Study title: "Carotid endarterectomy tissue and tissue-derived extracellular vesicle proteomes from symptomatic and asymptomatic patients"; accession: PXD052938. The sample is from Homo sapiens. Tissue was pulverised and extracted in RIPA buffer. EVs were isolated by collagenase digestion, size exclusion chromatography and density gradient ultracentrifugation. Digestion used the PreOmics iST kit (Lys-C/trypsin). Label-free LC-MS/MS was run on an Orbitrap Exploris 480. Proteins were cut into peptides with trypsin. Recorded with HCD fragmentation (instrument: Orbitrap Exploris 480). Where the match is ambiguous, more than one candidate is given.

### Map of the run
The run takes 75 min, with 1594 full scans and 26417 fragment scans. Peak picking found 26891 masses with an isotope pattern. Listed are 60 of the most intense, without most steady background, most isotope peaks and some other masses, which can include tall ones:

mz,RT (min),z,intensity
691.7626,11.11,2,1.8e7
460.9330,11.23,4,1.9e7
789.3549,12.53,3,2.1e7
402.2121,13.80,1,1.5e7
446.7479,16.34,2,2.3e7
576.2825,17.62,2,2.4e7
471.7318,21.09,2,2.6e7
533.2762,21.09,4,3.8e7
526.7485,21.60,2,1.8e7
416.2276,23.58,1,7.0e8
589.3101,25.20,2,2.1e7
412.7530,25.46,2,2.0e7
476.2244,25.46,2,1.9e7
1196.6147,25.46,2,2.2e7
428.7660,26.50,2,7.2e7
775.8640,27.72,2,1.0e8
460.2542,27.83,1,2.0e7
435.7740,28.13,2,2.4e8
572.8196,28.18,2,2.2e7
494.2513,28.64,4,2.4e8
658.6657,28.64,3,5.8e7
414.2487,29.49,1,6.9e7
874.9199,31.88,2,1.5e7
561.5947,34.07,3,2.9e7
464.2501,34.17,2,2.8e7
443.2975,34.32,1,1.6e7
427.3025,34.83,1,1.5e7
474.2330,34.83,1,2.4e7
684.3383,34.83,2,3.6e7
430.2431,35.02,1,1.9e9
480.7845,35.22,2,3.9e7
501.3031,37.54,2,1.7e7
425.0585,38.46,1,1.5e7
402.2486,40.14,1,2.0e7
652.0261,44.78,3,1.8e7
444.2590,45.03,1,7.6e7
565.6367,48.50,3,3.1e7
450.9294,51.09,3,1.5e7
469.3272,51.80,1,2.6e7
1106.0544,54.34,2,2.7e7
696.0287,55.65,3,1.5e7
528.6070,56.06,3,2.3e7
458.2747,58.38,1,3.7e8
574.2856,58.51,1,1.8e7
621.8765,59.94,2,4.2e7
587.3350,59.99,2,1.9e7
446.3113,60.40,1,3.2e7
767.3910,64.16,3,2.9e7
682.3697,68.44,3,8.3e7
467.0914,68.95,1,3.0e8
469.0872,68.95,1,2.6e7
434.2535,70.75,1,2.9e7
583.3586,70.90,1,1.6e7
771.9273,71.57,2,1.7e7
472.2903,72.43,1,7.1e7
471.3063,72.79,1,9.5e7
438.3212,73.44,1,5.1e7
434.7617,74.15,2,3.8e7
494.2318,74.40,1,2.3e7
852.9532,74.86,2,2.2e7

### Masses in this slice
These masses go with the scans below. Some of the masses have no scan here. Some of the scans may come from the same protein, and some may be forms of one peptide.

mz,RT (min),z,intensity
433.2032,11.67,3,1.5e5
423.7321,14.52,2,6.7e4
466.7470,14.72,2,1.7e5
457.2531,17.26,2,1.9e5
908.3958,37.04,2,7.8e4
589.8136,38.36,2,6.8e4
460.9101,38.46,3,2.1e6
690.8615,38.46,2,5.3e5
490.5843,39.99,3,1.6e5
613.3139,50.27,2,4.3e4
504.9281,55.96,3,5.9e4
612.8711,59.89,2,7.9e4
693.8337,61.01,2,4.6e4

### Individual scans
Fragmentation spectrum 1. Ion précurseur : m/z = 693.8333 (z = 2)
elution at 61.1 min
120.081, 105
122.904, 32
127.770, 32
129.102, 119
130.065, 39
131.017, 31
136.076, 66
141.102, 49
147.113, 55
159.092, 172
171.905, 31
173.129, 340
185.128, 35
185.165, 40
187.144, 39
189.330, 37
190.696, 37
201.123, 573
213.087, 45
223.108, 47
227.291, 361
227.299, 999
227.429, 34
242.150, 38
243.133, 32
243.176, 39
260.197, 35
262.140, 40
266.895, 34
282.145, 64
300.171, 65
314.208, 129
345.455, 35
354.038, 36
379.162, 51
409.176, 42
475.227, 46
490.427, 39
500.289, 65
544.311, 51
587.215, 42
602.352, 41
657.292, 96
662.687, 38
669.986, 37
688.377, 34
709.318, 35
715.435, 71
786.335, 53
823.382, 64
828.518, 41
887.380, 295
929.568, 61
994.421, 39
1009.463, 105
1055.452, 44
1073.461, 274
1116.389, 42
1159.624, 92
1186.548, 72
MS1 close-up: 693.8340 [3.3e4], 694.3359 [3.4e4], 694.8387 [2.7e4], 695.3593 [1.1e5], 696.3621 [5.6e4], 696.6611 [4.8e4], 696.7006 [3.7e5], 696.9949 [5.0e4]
Suggested sequence: SLLWTETFM(+15.99)N(+0.98)K
Estimated confidence: 0.99
Source protein: Integrin alpha-V (ITGAV, P06756)
Explained peaks:
120.081, 105 (imm. F)
122.904, 32 (none)
127.770, 32 (none)
129.102, 119 (y(1)-18)
130.065, 39 (none)
131.017, 31 (none)
136.076, 66 (none)
141.102, 49 (none)
147.113, 55 (y(1))
159.092, 172 (imm. W)
171.905, 31 (none)
173.129, 340 (a(2))
185.128, 35 (none)
185.165, 40 (none)
187.144, 39 (none)
189.330, 37 (none)
190.696, 37 (none)
201.123, 573 (b(2))
213.087, 45 (none)
223.108, 47 (none)
227.291, 361 (none)
227.299, 999 (none)
227.429, 34 (none)
242.150, 38 (none)
243.133, 32 (none)
243.176, 39 (none)
260.197, 35 (none)
262.140, 40 (y(2))
266.895, 34 (none)
282.145, 64 (none)
300.171, 65 (int LW)
314.208, 129 (b(3))
345.455, 35 (none)
354.038, 36 (none)
379.162, 51 (none)
409.176, 42 (y(3))
475.227, 46 (none)
490.427, 39 (none)
500.289, 65 (b(4))
544.311, 51 (none)
587.215, 42 (none)
602.352, 41 (none)
657.292, 96 (y(5))
662.687, 38 (none)
669.986, 37 (none)
688.377, 34 (none)
709.318, 35 (none)
715.435, 71 (none)
786.335, 53 (y(6))
823.382, 64 (y(7)-64)
828.518, 41 (none)
887.380, 295 (y(7))
929.568, 61 (none)
994.421, 39 (none)
1009.463, 105 (y(8)-64)
1055.452, 44 (y(8)-18)
1073.461, 274 (y(8))
1116.389, 42 (none)
1159.624, 92 (none)
1186.548, 72 (y(9))

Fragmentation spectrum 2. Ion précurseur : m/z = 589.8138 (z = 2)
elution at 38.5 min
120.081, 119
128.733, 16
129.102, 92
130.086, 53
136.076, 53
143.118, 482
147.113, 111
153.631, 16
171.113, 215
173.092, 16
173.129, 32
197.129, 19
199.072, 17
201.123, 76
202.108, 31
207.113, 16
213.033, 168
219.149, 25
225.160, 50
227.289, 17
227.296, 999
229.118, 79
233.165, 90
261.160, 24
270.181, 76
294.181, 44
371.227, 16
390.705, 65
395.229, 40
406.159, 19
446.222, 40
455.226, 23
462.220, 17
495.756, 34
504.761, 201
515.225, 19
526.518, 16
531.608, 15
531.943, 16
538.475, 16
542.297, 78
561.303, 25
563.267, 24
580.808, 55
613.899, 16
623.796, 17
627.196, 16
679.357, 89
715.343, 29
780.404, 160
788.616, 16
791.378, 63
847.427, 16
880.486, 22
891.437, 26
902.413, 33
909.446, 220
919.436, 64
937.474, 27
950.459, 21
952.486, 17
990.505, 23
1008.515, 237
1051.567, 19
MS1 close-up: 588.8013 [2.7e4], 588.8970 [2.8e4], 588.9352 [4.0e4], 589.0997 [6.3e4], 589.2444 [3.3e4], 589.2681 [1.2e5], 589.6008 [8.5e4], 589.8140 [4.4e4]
Suggested sequence: GIVETHFTFK
Estimated confidence: 0.99
Source protein: Guanine nucleotide-binding protein G(i) subunit alpha-2 (GNAI2, P04899) (or a close relative)
Explained peaks:
120.081, 119 (imm. F)
128.733, 16 (none)
129.102, 92 (y(1)-18)
130.086, 53 (y(1)-17)
136.076, 53 (none)
143.118, 482 (a(2))
147.113, 111 (y(1))
153.631, 16 (none)
171.113, 215 (b(2))
173.092, 16 (none)
173.129, 32 (none)
197.129, 19 (none)
199.072, 17 (none)
201.123, 76 (int VE-28)
202.108, 31 (none)
207.113, 16 (none)
213.033, 168 (none)
219.149, 25 (none)
225.160, 50 (none)
227.289, 17 (none)
227.296, 999 (none)
229.118, 79 (int VE)
233.165, 90 (none)
261.160, 24 (none)
270.181, 76 (b(3))
294.181, 44 (y(2))
371.227, 16 (none)
390.705, 65 (y(6)^2)
395.229, 40 (y(3))
406.159, 19 (none)
446.222, 40 (y(7)-18^2)
455.226, 23 (y(7)^2)
462.220, 17 (none)
495.756, 34 (y(8)-18^2)
504.761, 201 (y(8)^2)
515.225, 19 (int ETHF)
526.518, 16 (none)
531.608, 15 (none)
531.943, 16 (none)
538.475, 16 (none)
542.297, 78 (y(4))
561.303, 25 (y(9)^2)
563.267, 24 (none)
580.808, 55 (p-18^2)
613.899, 16 (none)
623.796, 17 (none)
627.196, 16 (none)
679.357, 89 (y(5))
715.343, 29 (none)
780.404, 160 (y(6))
788.616, 16 (none)
791.378, 63 (none)
847.427, 16 (none)
880.486, 22 (none)
891.437, 26 (y(7)-18)
902.413, 33 (none)
909.446, 220 (y(7))
919.436, 64 (none)
937.474, 27 (none)
950.459, 21 (none)
952.486, 17 (none)
990.505, 23 (y(8)-18)
1008.515, 237 (y(8))
1051.567, 19 (none)

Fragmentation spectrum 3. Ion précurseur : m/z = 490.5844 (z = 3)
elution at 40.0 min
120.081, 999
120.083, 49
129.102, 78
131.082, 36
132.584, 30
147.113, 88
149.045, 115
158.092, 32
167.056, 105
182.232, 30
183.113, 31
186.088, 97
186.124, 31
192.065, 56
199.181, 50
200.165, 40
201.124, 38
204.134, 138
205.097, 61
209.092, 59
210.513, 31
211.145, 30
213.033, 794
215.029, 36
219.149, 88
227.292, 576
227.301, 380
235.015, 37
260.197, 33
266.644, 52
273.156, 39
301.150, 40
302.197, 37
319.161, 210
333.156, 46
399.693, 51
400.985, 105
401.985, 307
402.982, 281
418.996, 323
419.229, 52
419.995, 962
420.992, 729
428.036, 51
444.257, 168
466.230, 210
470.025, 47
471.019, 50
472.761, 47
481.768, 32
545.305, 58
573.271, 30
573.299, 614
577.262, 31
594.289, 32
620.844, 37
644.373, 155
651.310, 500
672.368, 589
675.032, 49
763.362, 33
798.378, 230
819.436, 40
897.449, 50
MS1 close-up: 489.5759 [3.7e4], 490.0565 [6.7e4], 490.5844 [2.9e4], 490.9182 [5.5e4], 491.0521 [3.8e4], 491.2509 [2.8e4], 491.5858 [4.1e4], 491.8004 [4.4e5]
Suggested sequence: SRSIEVFGQFN(+0.98)GK
Estimated confidence: 0.99
Source protein: Complement component C9 (C9, P02748)
Explained peaks:
120.081, 999 (imm. F)
120.083, 49 (none)
129.102, 78 (y(1)-18)
131.082, 36 (none)
132.584, 30 (none)
147.113, 88 (y(1))
149.045, 115 (none)
158.092, 32 (none)
167.056, 105 (none)
182.232, 30 (none)
183.113, 31 (none)
186.088, 97 (none)
186.124, 31 (y(2)-18)
192.065, 56 (none)
199.181, 50 (none)
200.165, 40 (none)
201.124, 38 (none)
204.134, 138 (y(2))
205.097, 61 (none)
209.092, 59 (none)
210.513, 31 (none)
211.145, 30 (none)
213.033, 794 (none)
215.029, 36 (none)
219.149, 88 (none)
227.292, 576 (none)
227.301, 380 (none)
235.015, 37 (none)
260.197, 33 (none)
266.644, 52 (none)
273.156, 39 (none)
301.150, 40 (y(3)-18)
302.197, 37 (none)
319.161, 210 (y(3))
333.156, 46 (int FGQ)
399.693, 51 (y(7)^2)
400.985, 105 (none)
401.985, 307 (none)
402.982, 281 (none)
418.996, 323 (none)
419.229, 52 (none)
419.995, 962 (none)
420.992, 729 (none)
428.036, 51 (none)
444.257, 168 (b(4))
466.230, 210 (y(4))
470.025, 47 (none)
471.019, 50 (none)
472.761, 47 (none)
481.768, 32 (none)
545.305, 58 (a(5))
573.271, 30 (none)
573.299, 614 (b(5))
577.262, 31 (y(5)-17)
594.289, 32 (y(5))
620.844, 37 (none)
644.373, 155 (a(6))
651.310, 500 (y(6))
672.368, 589 (b(6))
675.032, 49 (none)
763.362, 33 (none)
798.378, 230 (y(7))
819.436, 40 (b(7))
897.449, 50 (y(8))

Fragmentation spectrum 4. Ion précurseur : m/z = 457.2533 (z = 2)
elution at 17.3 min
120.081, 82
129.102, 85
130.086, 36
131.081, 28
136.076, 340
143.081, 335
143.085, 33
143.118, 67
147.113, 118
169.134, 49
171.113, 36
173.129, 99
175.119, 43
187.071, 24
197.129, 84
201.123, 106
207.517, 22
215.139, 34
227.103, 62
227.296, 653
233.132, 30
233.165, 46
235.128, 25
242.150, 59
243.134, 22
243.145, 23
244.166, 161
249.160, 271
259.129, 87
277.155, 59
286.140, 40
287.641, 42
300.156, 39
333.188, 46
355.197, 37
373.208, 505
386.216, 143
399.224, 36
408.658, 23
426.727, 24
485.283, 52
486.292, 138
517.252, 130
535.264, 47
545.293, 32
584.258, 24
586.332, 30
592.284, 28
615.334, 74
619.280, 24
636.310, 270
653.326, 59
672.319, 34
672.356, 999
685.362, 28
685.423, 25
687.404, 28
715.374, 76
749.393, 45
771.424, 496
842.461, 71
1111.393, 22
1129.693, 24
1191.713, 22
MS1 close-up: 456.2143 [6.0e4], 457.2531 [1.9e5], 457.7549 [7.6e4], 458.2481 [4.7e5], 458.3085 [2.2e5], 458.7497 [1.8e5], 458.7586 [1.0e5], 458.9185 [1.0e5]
Suggested sequence: AAVGELPEK
Estimated confidence: 0.99
Source protein: C-type lectin domain family 4 member M (CLEC4M, Q9H2X3) (or a close relative)
Explained peaks:
120.081, 82 (none)
129.102, 85 (y(1)-18)
130.086, 36 (y(1)-17)
131.081, 28 (none)
136.076, 340 (none)
143.081, 335 (b(2))
143.085, 33 (none)
143.118, 67 (int AV-28)
147.113, 118 (y(1))
169.134, 49 (none)
171.113, 36 (int AV)
173.129, 99 (none)
175.119, 43 (none)
187.071, 24 (int GE)
197.129, 84 (none)
201.123, 106 (none)
207.517, 22 (none)
215.139, 34 (int EL-28)
227.103, 62 (int PE)
227.296, 653 (none)
233.132, 30 (none)
233.165, 46 (none)
235.128, 25 (none)
242.150, 59 (b(3))
243.134, 22 (int EL)
243.145, 23 (none)
244.166, 161 (none)
249.160, 271 (none)
259.129, 87 (y(2)-17)
277.155, 59 (none)
286.140, 40 (int VGE)
287.641, 42 (none)
300.156, 39 (int GEL)
333.188, 46 (none)
355.197, 37 (y(3)-18)
373.208, 505 (y(3))
386.216, 143 (y(7)^2)
399.224, 36 (int VGEL)
408.658, 23 (none)
426.727, 24 (none)
485.283, 52 (none)
486.292, 138 (y(4))
517.252, 130 (none)
535.264, 47 (none)
545.293, 32 (none)
584.258, 24 (none)
586.332, 30 (none)
592.284, 28 (none)
615.334, 74 (y(5))
619.280, 24 (none)
636.310, 270 (none)
653.326, 59 (none)
672.319, 34 (none)
672.356, 999 (y(6))
685.362, 28 (none)
685.423, 25 (none)
687.404, 28 (none)
715.374, 76 (none)
749.393, 45 (none)
771.424, 496 (y(7))
842.461, 71 (y(8))
1111.393, 22 (none)
1129.693, 24 (none)
1191.713, 22 (none)

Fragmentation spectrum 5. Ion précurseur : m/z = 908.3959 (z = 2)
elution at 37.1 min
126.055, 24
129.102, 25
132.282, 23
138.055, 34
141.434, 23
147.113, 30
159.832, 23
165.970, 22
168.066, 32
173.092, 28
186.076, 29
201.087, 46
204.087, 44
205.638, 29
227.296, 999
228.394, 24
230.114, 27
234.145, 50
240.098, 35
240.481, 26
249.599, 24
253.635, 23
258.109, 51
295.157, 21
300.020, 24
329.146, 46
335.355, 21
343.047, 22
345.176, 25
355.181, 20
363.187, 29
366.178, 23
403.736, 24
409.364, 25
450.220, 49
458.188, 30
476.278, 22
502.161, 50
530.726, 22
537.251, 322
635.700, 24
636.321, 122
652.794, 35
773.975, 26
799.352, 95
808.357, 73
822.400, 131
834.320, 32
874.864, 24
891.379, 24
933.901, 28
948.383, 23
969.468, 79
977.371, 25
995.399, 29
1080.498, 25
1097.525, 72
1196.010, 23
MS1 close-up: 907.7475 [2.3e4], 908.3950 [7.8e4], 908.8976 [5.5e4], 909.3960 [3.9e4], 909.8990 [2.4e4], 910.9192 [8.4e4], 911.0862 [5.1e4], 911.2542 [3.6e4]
Suggested sequence: AEQEGGM(+15.99)QFWVSSESK
Estimated confidence: 0.99
Source protein: CD109 antigen (CD109, Q6YHK3)
Explained peaks:
126.055, 24 (none)
129.102, 25 (y(1)-18)
132.282, 23 (none)
138.055, 34 (none)
141.434, 23 (none)
147.113, 30 (y(1))
159.832, 23 (none)
165.970, 22 (none)
168.066, 32 (none)
173.092, 28 (a(2))
186.076, 29 (none)
201.087, 46 (b(2))
204.087, 44 (none)
205.638, 29 (none)
227.296, 999 (none)
228.394, 24 (none)
230.114, 27 (none)
234.145, 50 (y(2))
240.098, 35 (none)
240.481, 26 (none)
249.599, 24 (none)
253.635, 23 (none)
258.109, 51 (none)
295.157, 21 (none)
300.020, 24 (none)
329.146, 46 (b(3))
335.355, 21 (none)
343.047, 22 (none)
345.176, 25 (y(3)-18)
355.181, 20 (none)
363.187, 29 (y(3))
366.178, 23 (none)
403.736, 24 (none)
409.364, 25 (none)
450.220, 49 (y(4))
458.188, 30 (b(4))
476.278, 22 (none)
502.161, 50 (none)
530.726, 22 (none)
537.251, 322 (y(5))
635.700, 24 (none)
636.321, 122 (y(6))
652.794, 35 (none)
773.975, 26 (none)
799.352, 95 (y(14)-18^2)
808.357, 73 (y(14)^2)
822.400, 131 (y(7))
834.320, 32 (none)
874.864, 24 (none)
891.379, 24 (none)
933.901, 28 (none)
948.383, 23 (none)
969.468, 79 (y(8))
977.371, 25 (b(9)-17)
995.399, 29 (none)
1080.498, 25 (y(9)-17)
1097.525, 72 (y(9))
1196.010, 23 (none)

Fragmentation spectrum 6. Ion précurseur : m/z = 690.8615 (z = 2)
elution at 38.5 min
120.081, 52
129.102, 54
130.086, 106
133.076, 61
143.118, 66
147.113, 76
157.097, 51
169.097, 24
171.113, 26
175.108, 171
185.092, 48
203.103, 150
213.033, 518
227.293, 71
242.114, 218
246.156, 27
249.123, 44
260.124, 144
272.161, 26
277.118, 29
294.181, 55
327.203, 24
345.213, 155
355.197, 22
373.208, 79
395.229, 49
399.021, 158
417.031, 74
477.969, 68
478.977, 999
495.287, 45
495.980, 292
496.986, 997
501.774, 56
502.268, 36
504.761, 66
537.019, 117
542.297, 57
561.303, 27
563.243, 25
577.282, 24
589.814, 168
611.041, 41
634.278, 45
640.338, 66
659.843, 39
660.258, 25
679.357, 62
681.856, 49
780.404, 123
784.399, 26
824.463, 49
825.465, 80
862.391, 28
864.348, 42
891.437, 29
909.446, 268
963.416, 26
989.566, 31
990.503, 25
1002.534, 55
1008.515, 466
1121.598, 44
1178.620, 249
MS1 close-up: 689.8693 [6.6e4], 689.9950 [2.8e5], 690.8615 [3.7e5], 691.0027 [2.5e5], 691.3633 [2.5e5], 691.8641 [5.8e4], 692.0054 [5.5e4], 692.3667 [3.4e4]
Compared with scan 2, this peptide measures about 202.10 Da heavier. Recurring here: that scan's y(3), y(4), y(5), y(6), y(7), y(8), y(8)^2 and y(9)^2. Moved by the same mass: scan 2's b(2) to 373.208 (b(4) here).
Suggested sequence: TTGIVETHFTFK
Estimated confidence: 0.99
Source protein: Guanine nucleotide-binding protein G(i) subunit alpha-2 (GNAI2, P04899) (or a close relative)
Explained peaks:
120.081, 52 (imm. F)
129.102, 54 (y(1)-18)
130.086, 106 (y(1)-17)
133.076, 61 (none)
143.118, 66 (none)
147.113, 76 (y(1))
157.097, 51 (none)
169.097, 24 (none)
171.113, 26 (none)
175.108, 171 (a(2))
185.092, 48 (b(2)-18)
203.103, 150 (b(2))
213.033, 518 (none)
227.293, 71 (none)
242.114, 218 (b(3)-18)
246.156, 27 (none)
249.123, 44 (none)
260.124, 144 (b(3))
272.161, 26 (int TGI)
277.118, 29 (none)
294.181, 55 (y(2))
327.203, 24 (none)
345.213, 155 (a(4))
355.197, 22 (b(4)-18)
373.208, 79 (b(4))
395.229, 49 (y(3))
399.021, 158 (none)
417.031, 74 (none)
477.969, 68 (none)
478.977, 999 (none)
495.287, 45 (none)
495.980, 292 (none)
496.986, 997 (none)
501.774, 56 (none)
502.268, 36 (none)
504.761, 66 (y(8)^2)
537.019, 117 (none)
542.297, 57 (y(4))
561.303, 27 (y(9)^2)
563.243, 25 (none)
577.282, 24 (none)
589.814, 168 (y(10)^2)
611.041, 41 (none)
634.278, 45 (none)
640.338, 66 (y(11)^2)
659.843, 39 (none)
660.258, 25 (none)
679.357, 62 (y(5))
681.856, 49 (p-18^2)
780.404, 123 (y(6))
784.399, 26 (none)
824.463, 49 (none)
825.465, 80 (none)
862.391, 28 (none)
864.348, 42 (none)
891.437, 29 (y(7)-18)
909.446, 268 (y(7))
963.416, 26 (none)
989.566, 31 (none)
990.503, 25 (y(8)-18)
1002.534, 55 (none)
1008.515, 466 (y(8))
1121.598, 44 (y(9))
1178.620, 249 (y(10))

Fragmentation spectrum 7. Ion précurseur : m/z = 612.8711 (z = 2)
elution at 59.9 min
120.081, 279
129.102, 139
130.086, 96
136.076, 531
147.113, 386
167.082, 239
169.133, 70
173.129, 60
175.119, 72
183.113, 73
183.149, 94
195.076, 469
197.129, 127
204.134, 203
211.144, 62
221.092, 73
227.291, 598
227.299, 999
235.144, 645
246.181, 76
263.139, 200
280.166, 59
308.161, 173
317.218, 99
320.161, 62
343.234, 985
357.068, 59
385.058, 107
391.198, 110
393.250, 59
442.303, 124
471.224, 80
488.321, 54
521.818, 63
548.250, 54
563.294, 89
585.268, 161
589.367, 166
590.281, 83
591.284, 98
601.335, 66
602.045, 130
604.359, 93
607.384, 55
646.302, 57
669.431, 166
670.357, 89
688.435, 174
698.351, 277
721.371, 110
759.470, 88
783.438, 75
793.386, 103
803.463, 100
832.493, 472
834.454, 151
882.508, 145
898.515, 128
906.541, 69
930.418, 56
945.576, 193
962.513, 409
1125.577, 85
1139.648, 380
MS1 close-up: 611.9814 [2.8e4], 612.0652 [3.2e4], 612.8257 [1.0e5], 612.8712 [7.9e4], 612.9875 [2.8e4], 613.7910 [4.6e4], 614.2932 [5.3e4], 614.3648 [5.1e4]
Suggested sequence: LS(-18.01)PIYNLVPVK
Estimated confidence: 0.90
Source protein: Complement component C9 (C9, P02748)
Explained peaks:
120.081, 279 (none)
129.102, 139 (y(1)-18)
130.086, 96 (y(1)-17)
136.076, 531 (imm. Y)
147.113, 386 (y(1))
167.082, 239 (none)
169.133, 70 (none)
173.129, 60 (none)
175.119, 72 (none)
183.113, 73 (b(2))
183.149, 94 (none)
195.076, 469 (none)
197.129, 127 (none)
204.134, 203 (none)
211.144, 62 (none)
221.092, 73 (none)
227.291, 598 (none)
227.299, 999 (none)
235.144, 645 (none)
246.181, 76 (y(2))
263.139, 200 (none)
280.166, 59 (b(3))
308.161, 173 (none)
317.218, 99 (none)
320.161, 62 (none)
343.234, 985 (y(3))
357.068, 59 (none)
385.058, 107 (none)
391.198, 110 (int IYN)
393.250, 59 (b(4))
442.303, 124 (y(4))
471.224, 80 (none)
488.321, 54 (none)
521.818, 63 (y(9)^2)
548.250, 54 (none)
563.294, 89 (none)
585.268, 161 (none)
589.367, 166 (none)
590.281, 83 (none)
591.284, 98 (none)
601.335, 66 (int PIYNL)
602.045, 130 (none)
604.359, 93 (p-17^2)
607.384, 55 (none)
646.302, 57 (none)
669.431, 166 (y(6))
670.357, 89 (b(6))
688.435, 174 (none)
698.351, 277 (none)
721.371, 110 (none)
759.470, 88 (none)
783.438, 75 (b(7))
793.386, 103 (none)
803.463, 100 (none)
832.493, 472 (y(7))
834.454, 151 (none)
882.508, 145 (b(8))
898.515, 128 (none)
906.541, 69 (none)
930.418, 56 (none)
945.576, 193 (y(8))
962.513, 409 (none)
1125.577, 85 (none)
1139.648, 380 (none)

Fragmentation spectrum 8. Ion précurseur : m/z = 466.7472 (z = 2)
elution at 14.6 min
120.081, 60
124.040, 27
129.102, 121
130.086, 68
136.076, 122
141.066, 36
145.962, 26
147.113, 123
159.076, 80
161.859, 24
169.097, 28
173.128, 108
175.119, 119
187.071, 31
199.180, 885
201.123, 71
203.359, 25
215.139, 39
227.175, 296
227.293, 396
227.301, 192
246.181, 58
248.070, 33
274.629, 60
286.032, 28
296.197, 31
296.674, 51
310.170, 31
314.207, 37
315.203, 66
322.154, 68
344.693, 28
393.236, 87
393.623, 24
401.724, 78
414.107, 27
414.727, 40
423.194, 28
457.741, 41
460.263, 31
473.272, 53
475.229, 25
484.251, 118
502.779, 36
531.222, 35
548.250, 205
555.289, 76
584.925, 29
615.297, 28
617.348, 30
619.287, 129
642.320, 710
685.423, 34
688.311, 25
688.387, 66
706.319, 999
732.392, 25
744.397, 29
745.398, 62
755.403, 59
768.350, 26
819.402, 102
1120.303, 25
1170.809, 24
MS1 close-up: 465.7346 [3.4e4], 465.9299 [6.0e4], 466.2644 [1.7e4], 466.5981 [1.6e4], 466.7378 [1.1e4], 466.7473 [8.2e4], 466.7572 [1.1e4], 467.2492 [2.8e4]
Suggested sequence: IISAPEM(+15.99)R
Estimated confidence: 0.99
Source protein: Insulin-like growth factor-binding protein 5 (IGFBP5, P24593)
Explained peaks:
120.081, 60 (none)
124.040, 27 (none)
129.102, 121 (none)
130.086, 68 (none)
136.076, 122 (none)
141.066, 36 (int SA-18)
145.962, 26 (none)
147.113, 123 (none)
159.076, 80 (int SA)
161.859, 24 (none)
169.097, 28 (int AP)
173.128, 108 (int IS-28)
175.119, 119 (y(1))
187.071, 31 (none)
199.180, 885 (a(2))
201.123, 71 (int IS)
203.359, 25 (none)
215.139, 39 (none)
227.175, 296 (b(2))
227.293, 396 (none)
227.301, 192 (none)
246.181, 58 (none)
248.070, 33 (none)
274.629, 60 (y(4)^2)
286.032, 28 (none)
296.197, 31 (b(3)-18)
296.674, 51 (none)
310.170, 31 (none)
314.207, 37 (b(3))
315.203, 66 (none)
322.154, 68 (y(2))
344.693, 28 (none)
393.236, 87 (none)
393.623, 24 (none)
401.724, 78 (none)
414.107, 27 (none)
414.727, 40 (none)
423.194, 28 (none)
457.741, 41 (p-18^2)
460.263, 31 (none)
473.272, 53 (none)
475.229, 25 (none)
484.251, 118 (y(4)-64)
502.779, 36 (none)
531.222, 35 (y(4)-17)
548.250, 205 (y(4))
555.289, 76 (y(5)-64)
584.925, 29 (none)
615.297, 28 (none)
617.348, 30 (none)
619.287, 129 (y(5))
642.320, 710 (y(6)-64)
685.423, 34 (none)
688.311, 25 (y(6)-18)
688.387, 66 (none)
706.319, 999 (y(6))
732.392, 25 (none)
744.397, 29 (none)
745.398, 62 (none)
755.403, 59 (y(7)-64)
768.350, 26 (none)
819.402, 102 (y(7))
1120.303, 25 (none)
1170.809, 24 (none)

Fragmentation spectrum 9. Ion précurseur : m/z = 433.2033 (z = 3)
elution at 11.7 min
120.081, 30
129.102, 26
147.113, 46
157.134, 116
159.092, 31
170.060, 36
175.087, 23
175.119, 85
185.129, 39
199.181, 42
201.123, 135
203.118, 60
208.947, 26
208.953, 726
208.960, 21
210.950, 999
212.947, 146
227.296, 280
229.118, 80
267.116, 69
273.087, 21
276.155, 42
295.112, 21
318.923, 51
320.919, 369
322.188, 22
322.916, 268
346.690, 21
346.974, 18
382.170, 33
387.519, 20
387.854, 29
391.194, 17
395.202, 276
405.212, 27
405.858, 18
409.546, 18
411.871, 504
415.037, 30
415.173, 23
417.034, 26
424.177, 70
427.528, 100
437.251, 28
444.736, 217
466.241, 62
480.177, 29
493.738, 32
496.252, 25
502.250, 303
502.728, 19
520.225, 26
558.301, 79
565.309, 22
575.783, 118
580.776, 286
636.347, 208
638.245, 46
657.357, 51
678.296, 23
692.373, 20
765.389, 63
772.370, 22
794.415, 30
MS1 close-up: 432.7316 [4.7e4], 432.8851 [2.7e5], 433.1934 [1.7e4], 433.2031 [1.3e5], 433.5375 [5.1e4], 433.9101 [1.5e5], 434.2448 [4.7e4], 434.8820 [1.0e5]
Suggested sequence: M(+15.99)FDVGGQRSER
Estimated confidence: 0.99
Source protein: Guanine nucleotide-binding protein G(i) subunit alpha-2 (GNAI2, P04899) (or a close relative)
Explained peaks:
120.081, 30 (imm. F)
129.102, 26 (none)
147.113, 46 (none)
157.134, 116 (none)
159.092, 31 (none)
170.060, 36 (none)
175.087, 23 (none)
175.119, 85 (y(1))
185.129, 39 (none)
199.181, 42 (none)
201.123, 135 (none)
203.118, 60 (none)
208.947, 26 (none)
208.953, 726 (none)
208.960, 21 (none)
210.950, 999 (none)
212.947, 146 (none)
227.296, 280 (none)
229.118, 80 (none)
267.116, 69 (a(2))
273.087, 21 (none)
276.155, 42 (none)
295.112, 21 (b(2))
318.923, 51 (none)
320.919, 369 (none)
322.188, 22 (none)
322.916, 268 (none)
346.690, 21 (none)
346.974, 18 (none)
382.170, 33 (none)
387.519, 20 (none)
387.854, 29 (none)
391.194, 17 (y(3))
395.202, 276 (y(7)^2)
405.212, 27 (none)
405.858, 18 (none)
409.546, 18 (none)
411.871, 504 (p-64^3)
415.037, 30 (none)
415.173, 23 (none)
417.034, 26 (none)
424.177, 70 (none)
427.528, 100 (p-17^3)
437.251, 28 (none)
444.736, 217 (y(8)^2)
466.241, 62 (none)
480.177, 29 (none)
493.738, 32 (y(9)-17^2)
496.252, 25 (none)
502.250, 303 (y(9)^2)
502.728, 19 (none)
520.225, 26 (none)
558.301, 79 (none)
565.309, 22 (none)
575.783, 118 (y(10)^2)
580.776, 286 (none)
636.347, 208 (none)
638.245, 46 (none)
657.357, 51 (none)
678.296, 23 (none)
692.373, 20 (none)
765.389, 63 (none)
772.370, 22 (y(7)-17)
794.415, 30 (none)

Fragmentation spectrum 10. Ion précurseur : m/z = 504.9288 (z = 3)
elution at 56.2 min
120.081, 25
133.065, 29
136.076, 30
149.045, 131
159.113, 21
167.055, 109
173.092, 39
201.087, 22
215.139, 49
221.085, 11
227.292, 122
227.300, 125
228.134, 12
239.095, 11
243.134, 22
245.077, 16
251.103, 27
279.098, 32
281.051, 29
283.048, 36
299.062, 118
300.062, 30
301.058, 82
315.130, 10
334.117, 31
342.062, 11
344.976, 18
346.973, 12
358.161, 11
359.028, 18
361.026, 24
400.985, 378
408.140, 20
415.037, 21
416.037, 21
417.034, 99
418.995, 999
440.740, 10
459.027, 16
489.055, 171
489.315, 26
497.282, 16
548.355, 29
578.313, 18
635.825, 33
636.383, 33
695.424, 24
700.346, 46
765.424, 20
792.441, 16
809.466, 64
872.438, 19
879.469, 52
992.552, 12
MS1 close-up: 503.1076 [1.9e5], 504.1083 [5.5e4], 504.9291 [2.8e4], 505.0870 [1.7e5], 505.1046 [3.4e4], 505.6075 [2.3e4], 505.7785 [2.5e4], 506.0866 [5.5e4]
Suggested sequence: IEDYINEFSVRK
Estimated confidence: 0.90
Source protein: Complement component C9 (C9, P02748)
Explained peaks:
120.081, 25 (imm. F)
133.065, 29 (none)
136.076, 30 (imm. Y)
149.045, 131 (none)
159.113, 21 (none)
167.055, 109 (none)
173.092, 39 (none)
201.087, 22 (none)
215.139, 49 (a(2))
221.085, 11 (none)
227.292, 122 (none)
227.300, 125 (none)
228.134, 12 (none)
239.095, 11 (none)
243.134, 22 (b(2))
245.077, 16 (none)
251.103, 27 (none)
279.098, 32 (none)
281.051, 29 (none)
283.048, 36 (none)
299.062, 118 (none)
300.062, 30 (none)
301.058, 82 (none)
315.130, 10 (none)
334.117, 31 (none)
342.062, 11 (none)
344.976, 18 (none)
346.973, 12 (none)
358.161, 11 (b(3))
359.028, 18 (none)
361.026, 24 (none)
400.985, 378 (none)
408.140, 20 (none)
415.037, 21 (none)
416.037, 21 (none)
417.034, 99 (none)
418.995, 999 (none)
440.740, 10 (none)
459.027, 16 (none)
489.055, 171 (none)
489.315, 26 (y(4))
497.282, 16 (none)
548.355, 29 (none)
578.313, 18 (y(9)^2)
635.825, 33 (y(10)^2)
636.383, 33 (y(5))
695.424, 24 (none)
700.346, 46 (y(11)^2)
765.424, 20 (y(6))
792.441, 16 (none)
809.466, 64 (none)
872.438, 19 (none)
879.469, 52 (y(7))
992.552, 12 (y(8))

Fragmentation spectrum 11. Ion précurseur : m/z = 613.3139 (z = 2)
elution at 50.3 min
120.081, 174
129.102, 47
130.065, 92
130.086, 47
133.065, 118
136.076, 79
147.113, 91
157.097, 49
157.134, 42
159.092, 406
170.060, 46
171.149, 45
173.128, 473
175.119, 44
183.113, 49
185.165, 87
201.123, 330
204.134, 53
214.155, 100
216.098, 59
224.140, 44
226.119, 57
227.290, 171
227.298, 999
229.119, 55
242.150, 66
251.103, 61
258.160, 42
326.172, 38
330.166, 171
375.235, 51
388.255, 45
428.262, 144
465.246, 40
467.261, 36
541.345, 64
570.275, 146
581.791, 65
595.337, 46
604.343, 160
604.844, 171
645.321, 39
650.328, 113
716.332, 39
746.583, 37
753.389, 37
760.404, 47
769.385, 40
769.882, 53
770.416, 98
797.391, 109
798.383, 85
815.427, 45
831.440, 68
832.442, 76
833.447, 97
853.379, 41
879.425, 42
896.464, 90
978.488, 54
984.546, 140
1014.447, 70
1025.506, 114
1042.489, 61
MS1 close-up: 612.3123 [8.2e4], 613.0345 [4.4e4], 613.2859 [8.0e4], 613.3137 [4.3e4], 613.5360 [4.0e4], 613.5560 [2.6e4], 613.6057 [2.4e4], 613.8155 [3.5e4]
Suggested sequence: SIEVFGQFNGK
Estimated confidence: 0.99
Source protein: Complement component C9 (C9, P02748)
Explained peaks:
120.081, 174 (imm. F)
129.102, 47 (y(1)-18)
130.065, 92 (none)
130.086, 47 (y(1)-17)
133.065, 118 (none)
136.076, 79 (none)
147.113, 91 (y(1))
157.097, 49 (none)
157.134, 42 (none)
159.092, 406 (none)
170.060, 46 (none)
171.149, 45 (none)
173.128, 473 (a(2))
175.119, 44 (none)
183.113, 49 (b(2)-18)
185.165, 87 (none)
201.123, 330 (b(2))
204.134, 53 (y(2))
214.155, 100 (none)
216.098, 59 (none)
224.140, 44 (none)
226.119, 57 (none)
227.290, 171 (none)
227.298, 999 (none)
229.119, 55 (none)
242.150, 66 (none)
251.103, 61 (none)
258.160, 42 (none)
326.172, 38 (none)
330.166, 171 (b(3))
375.235, 51 (none)
388.255, 45 (none)
428.262, 144 (none)
465.246, 40 (y(4))
467.261, 36 (none)
541.345, 64 (none)
570.275, 146 (none)
581.791, 65 (none)
595.337, 46 (none)
604.343, 160 (none)
604.844, 171 (none)
645.321, 39 (none)
650.328, 113 (y(6))
716.332, 39 (none)
746.583, 37 (none)
753.389, 37 (none)
760.404, 47 (none)
769.385, 40 (none)
769.882, 53 (none)
770.416, 98 (none)
797.391, 109 (y(7))
798.383, 85 (none)
815.427, 45 (none)
831.440, 68 (none)
832.442, 76 (none)
833.447, 97 (none)
853.379, 41 (none)
879.425, 42 (none)
896.464, 90 (y(8))
978.488, 54 (none)
984.546, 140 (none)
1014.447, 70 (none)
1025.506, 114 (y(9))
1042.489, 61 (none)

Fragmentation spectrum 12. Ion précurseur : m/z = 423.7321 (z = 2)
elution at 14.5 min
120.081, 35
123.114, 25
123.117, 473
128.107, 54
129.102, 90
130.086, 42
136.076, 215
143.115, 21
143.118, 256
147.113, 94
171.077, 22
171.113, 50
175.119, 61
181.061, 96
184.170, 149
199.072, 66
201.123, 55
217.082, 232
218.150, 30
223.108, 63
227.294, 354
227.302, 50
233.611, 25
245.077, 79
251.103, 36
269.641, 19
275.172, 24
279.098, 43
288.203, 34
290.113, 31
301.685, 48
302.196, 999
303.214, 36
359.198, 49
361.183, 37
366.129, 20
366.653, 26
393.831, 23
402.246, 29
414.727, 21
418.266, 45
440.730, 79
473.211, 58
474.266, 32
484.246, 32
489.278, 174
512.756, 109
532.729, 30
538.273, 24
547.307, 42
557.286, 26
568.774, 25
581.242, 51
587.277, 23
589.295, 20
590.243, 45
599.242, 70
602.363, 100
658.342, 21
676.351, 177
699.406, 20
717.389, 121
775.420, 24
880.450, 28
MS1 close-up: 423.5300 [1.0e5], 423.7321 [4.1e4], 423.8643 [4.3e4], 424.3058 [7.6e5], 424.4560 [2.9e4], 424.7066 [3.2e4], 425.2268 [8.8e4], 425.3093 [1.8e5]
Suggested sequence: GLEETVAK
Estimated confidence: 0.99
Source protein: Kinesin-1 heavy chain (KIF5B, P33176)
Explained peaks:
120.081, 35 (none)
123.114, 25 (none)
123.117, 473 (none)
128.107, 54 (none)
129.102, 90 (y(1)-18)
130.086, 42 (y(1)-17)
136.076, 215 (none)
143.115, 21 (none)
143.118, 256 (a(2))
147.113, 94 (y(1))
171.077, 22 (none)
171.113, 50 (b(2))
175.119, 61 (none)
181.061, 96 (none)
184.170, 149 (none)
199.072, 66 (none)
201.123, 55 (y(2)-17)
217.082, 232 (none)
218.150, 30 (y(2))
223.108, 63 (none)
227.294, 354 (none)
227.302, 50 (none)
233.611, 25 (none)
245.077, 79 (none)
251.103, 36 (none)
269.641, 19 (none)
275.172, 24 (none)
279.098, 43 (none)
288.203, 34 (none)
290.113, 31 (none)
301.685, 48 (none)
302.196, 999 (none)
303.214, 36 (none)
359.198, 49 (none)
361.183, 37 (none)
366.129, 20 (none)
366.653, 26 (none)
393.831, 23 (none)
402.246, 29 (none)
414.727, 21 (p-18^2)
418.266, 45 (y(4))
440.730, 79 (none)
473.211, 58 (none)
474.266, 32 (none)
484.246, 32 (none)
489.278, 174 (none)
512.756, 109 (none)
532.729, 30 (none)
538.273, 24 (none)
547.307, 42 (y(5))
557.286, 26 (none)
568.774, 25 (none)
581.242, 51 (none)
587.277, 23 (none)
589.295, 20 (none)
590.243, 45 (none)
599.242, 70 (none)
602.363, 100 (none)
658.342, 21 (y(6)-18)
676.351, 177 (y(6))
699.406, 20 (none)
717.389, 121 (none)
775.420, 24 (none)
880.450, 28 (none)

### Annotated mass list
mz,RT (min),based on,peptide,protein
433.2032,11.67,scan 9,M(+15.99)FDVGGQRSER,GNAI2 (or a close relative)
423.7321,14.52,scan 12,GLEETVAK,KIF5B
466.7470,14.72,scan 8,IISAPEM(+15.99)R,IGFBP5
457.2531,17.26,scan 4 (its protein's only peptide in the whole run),AAVGELPEK,CLEC4M (or a close relative) (rests on one peptide)
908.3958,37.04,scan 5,AEQEGGM(+15.99)QFWVSSESK,CD109
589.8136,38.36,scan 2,GIVETHFTFK,GNAI2 (or a close relative)
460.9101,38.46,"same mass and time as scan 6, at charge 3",TTGIVETHFTFK,GNAI2 (or a close relative)
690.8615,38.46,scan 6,TTGIVETHFTFK,GNAI2 (or a close relative)
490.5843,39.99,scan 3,SRSIEVFGQFN(+0.98)GK,C9
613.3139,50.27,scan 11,SIEVFGQFNGK,C9
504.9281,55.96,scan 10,IEDYINEFSVRK,C9
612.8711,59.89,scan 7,LS(-18.01)PIYNLVPVK,C9
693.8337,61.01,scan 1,SLLWTETFM(+15.99)N(+0.98)K,ITGAV

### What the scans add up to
- Scans 2, 6 and 9: 3 peptides of Guanine nucleotide-binding protein G(i) subunit alpha-2 (GNAI2, P04899). These scans cover residues 182-193 and 199-209 of its 355 residues. Each could also come from a close relative.
- Scans 3, 7, 10 and 11: 4 peptides of Complement component C9 (C9, P02748). These scans cover residues 64-76, 473-483 and 498-509 of its 559 residues.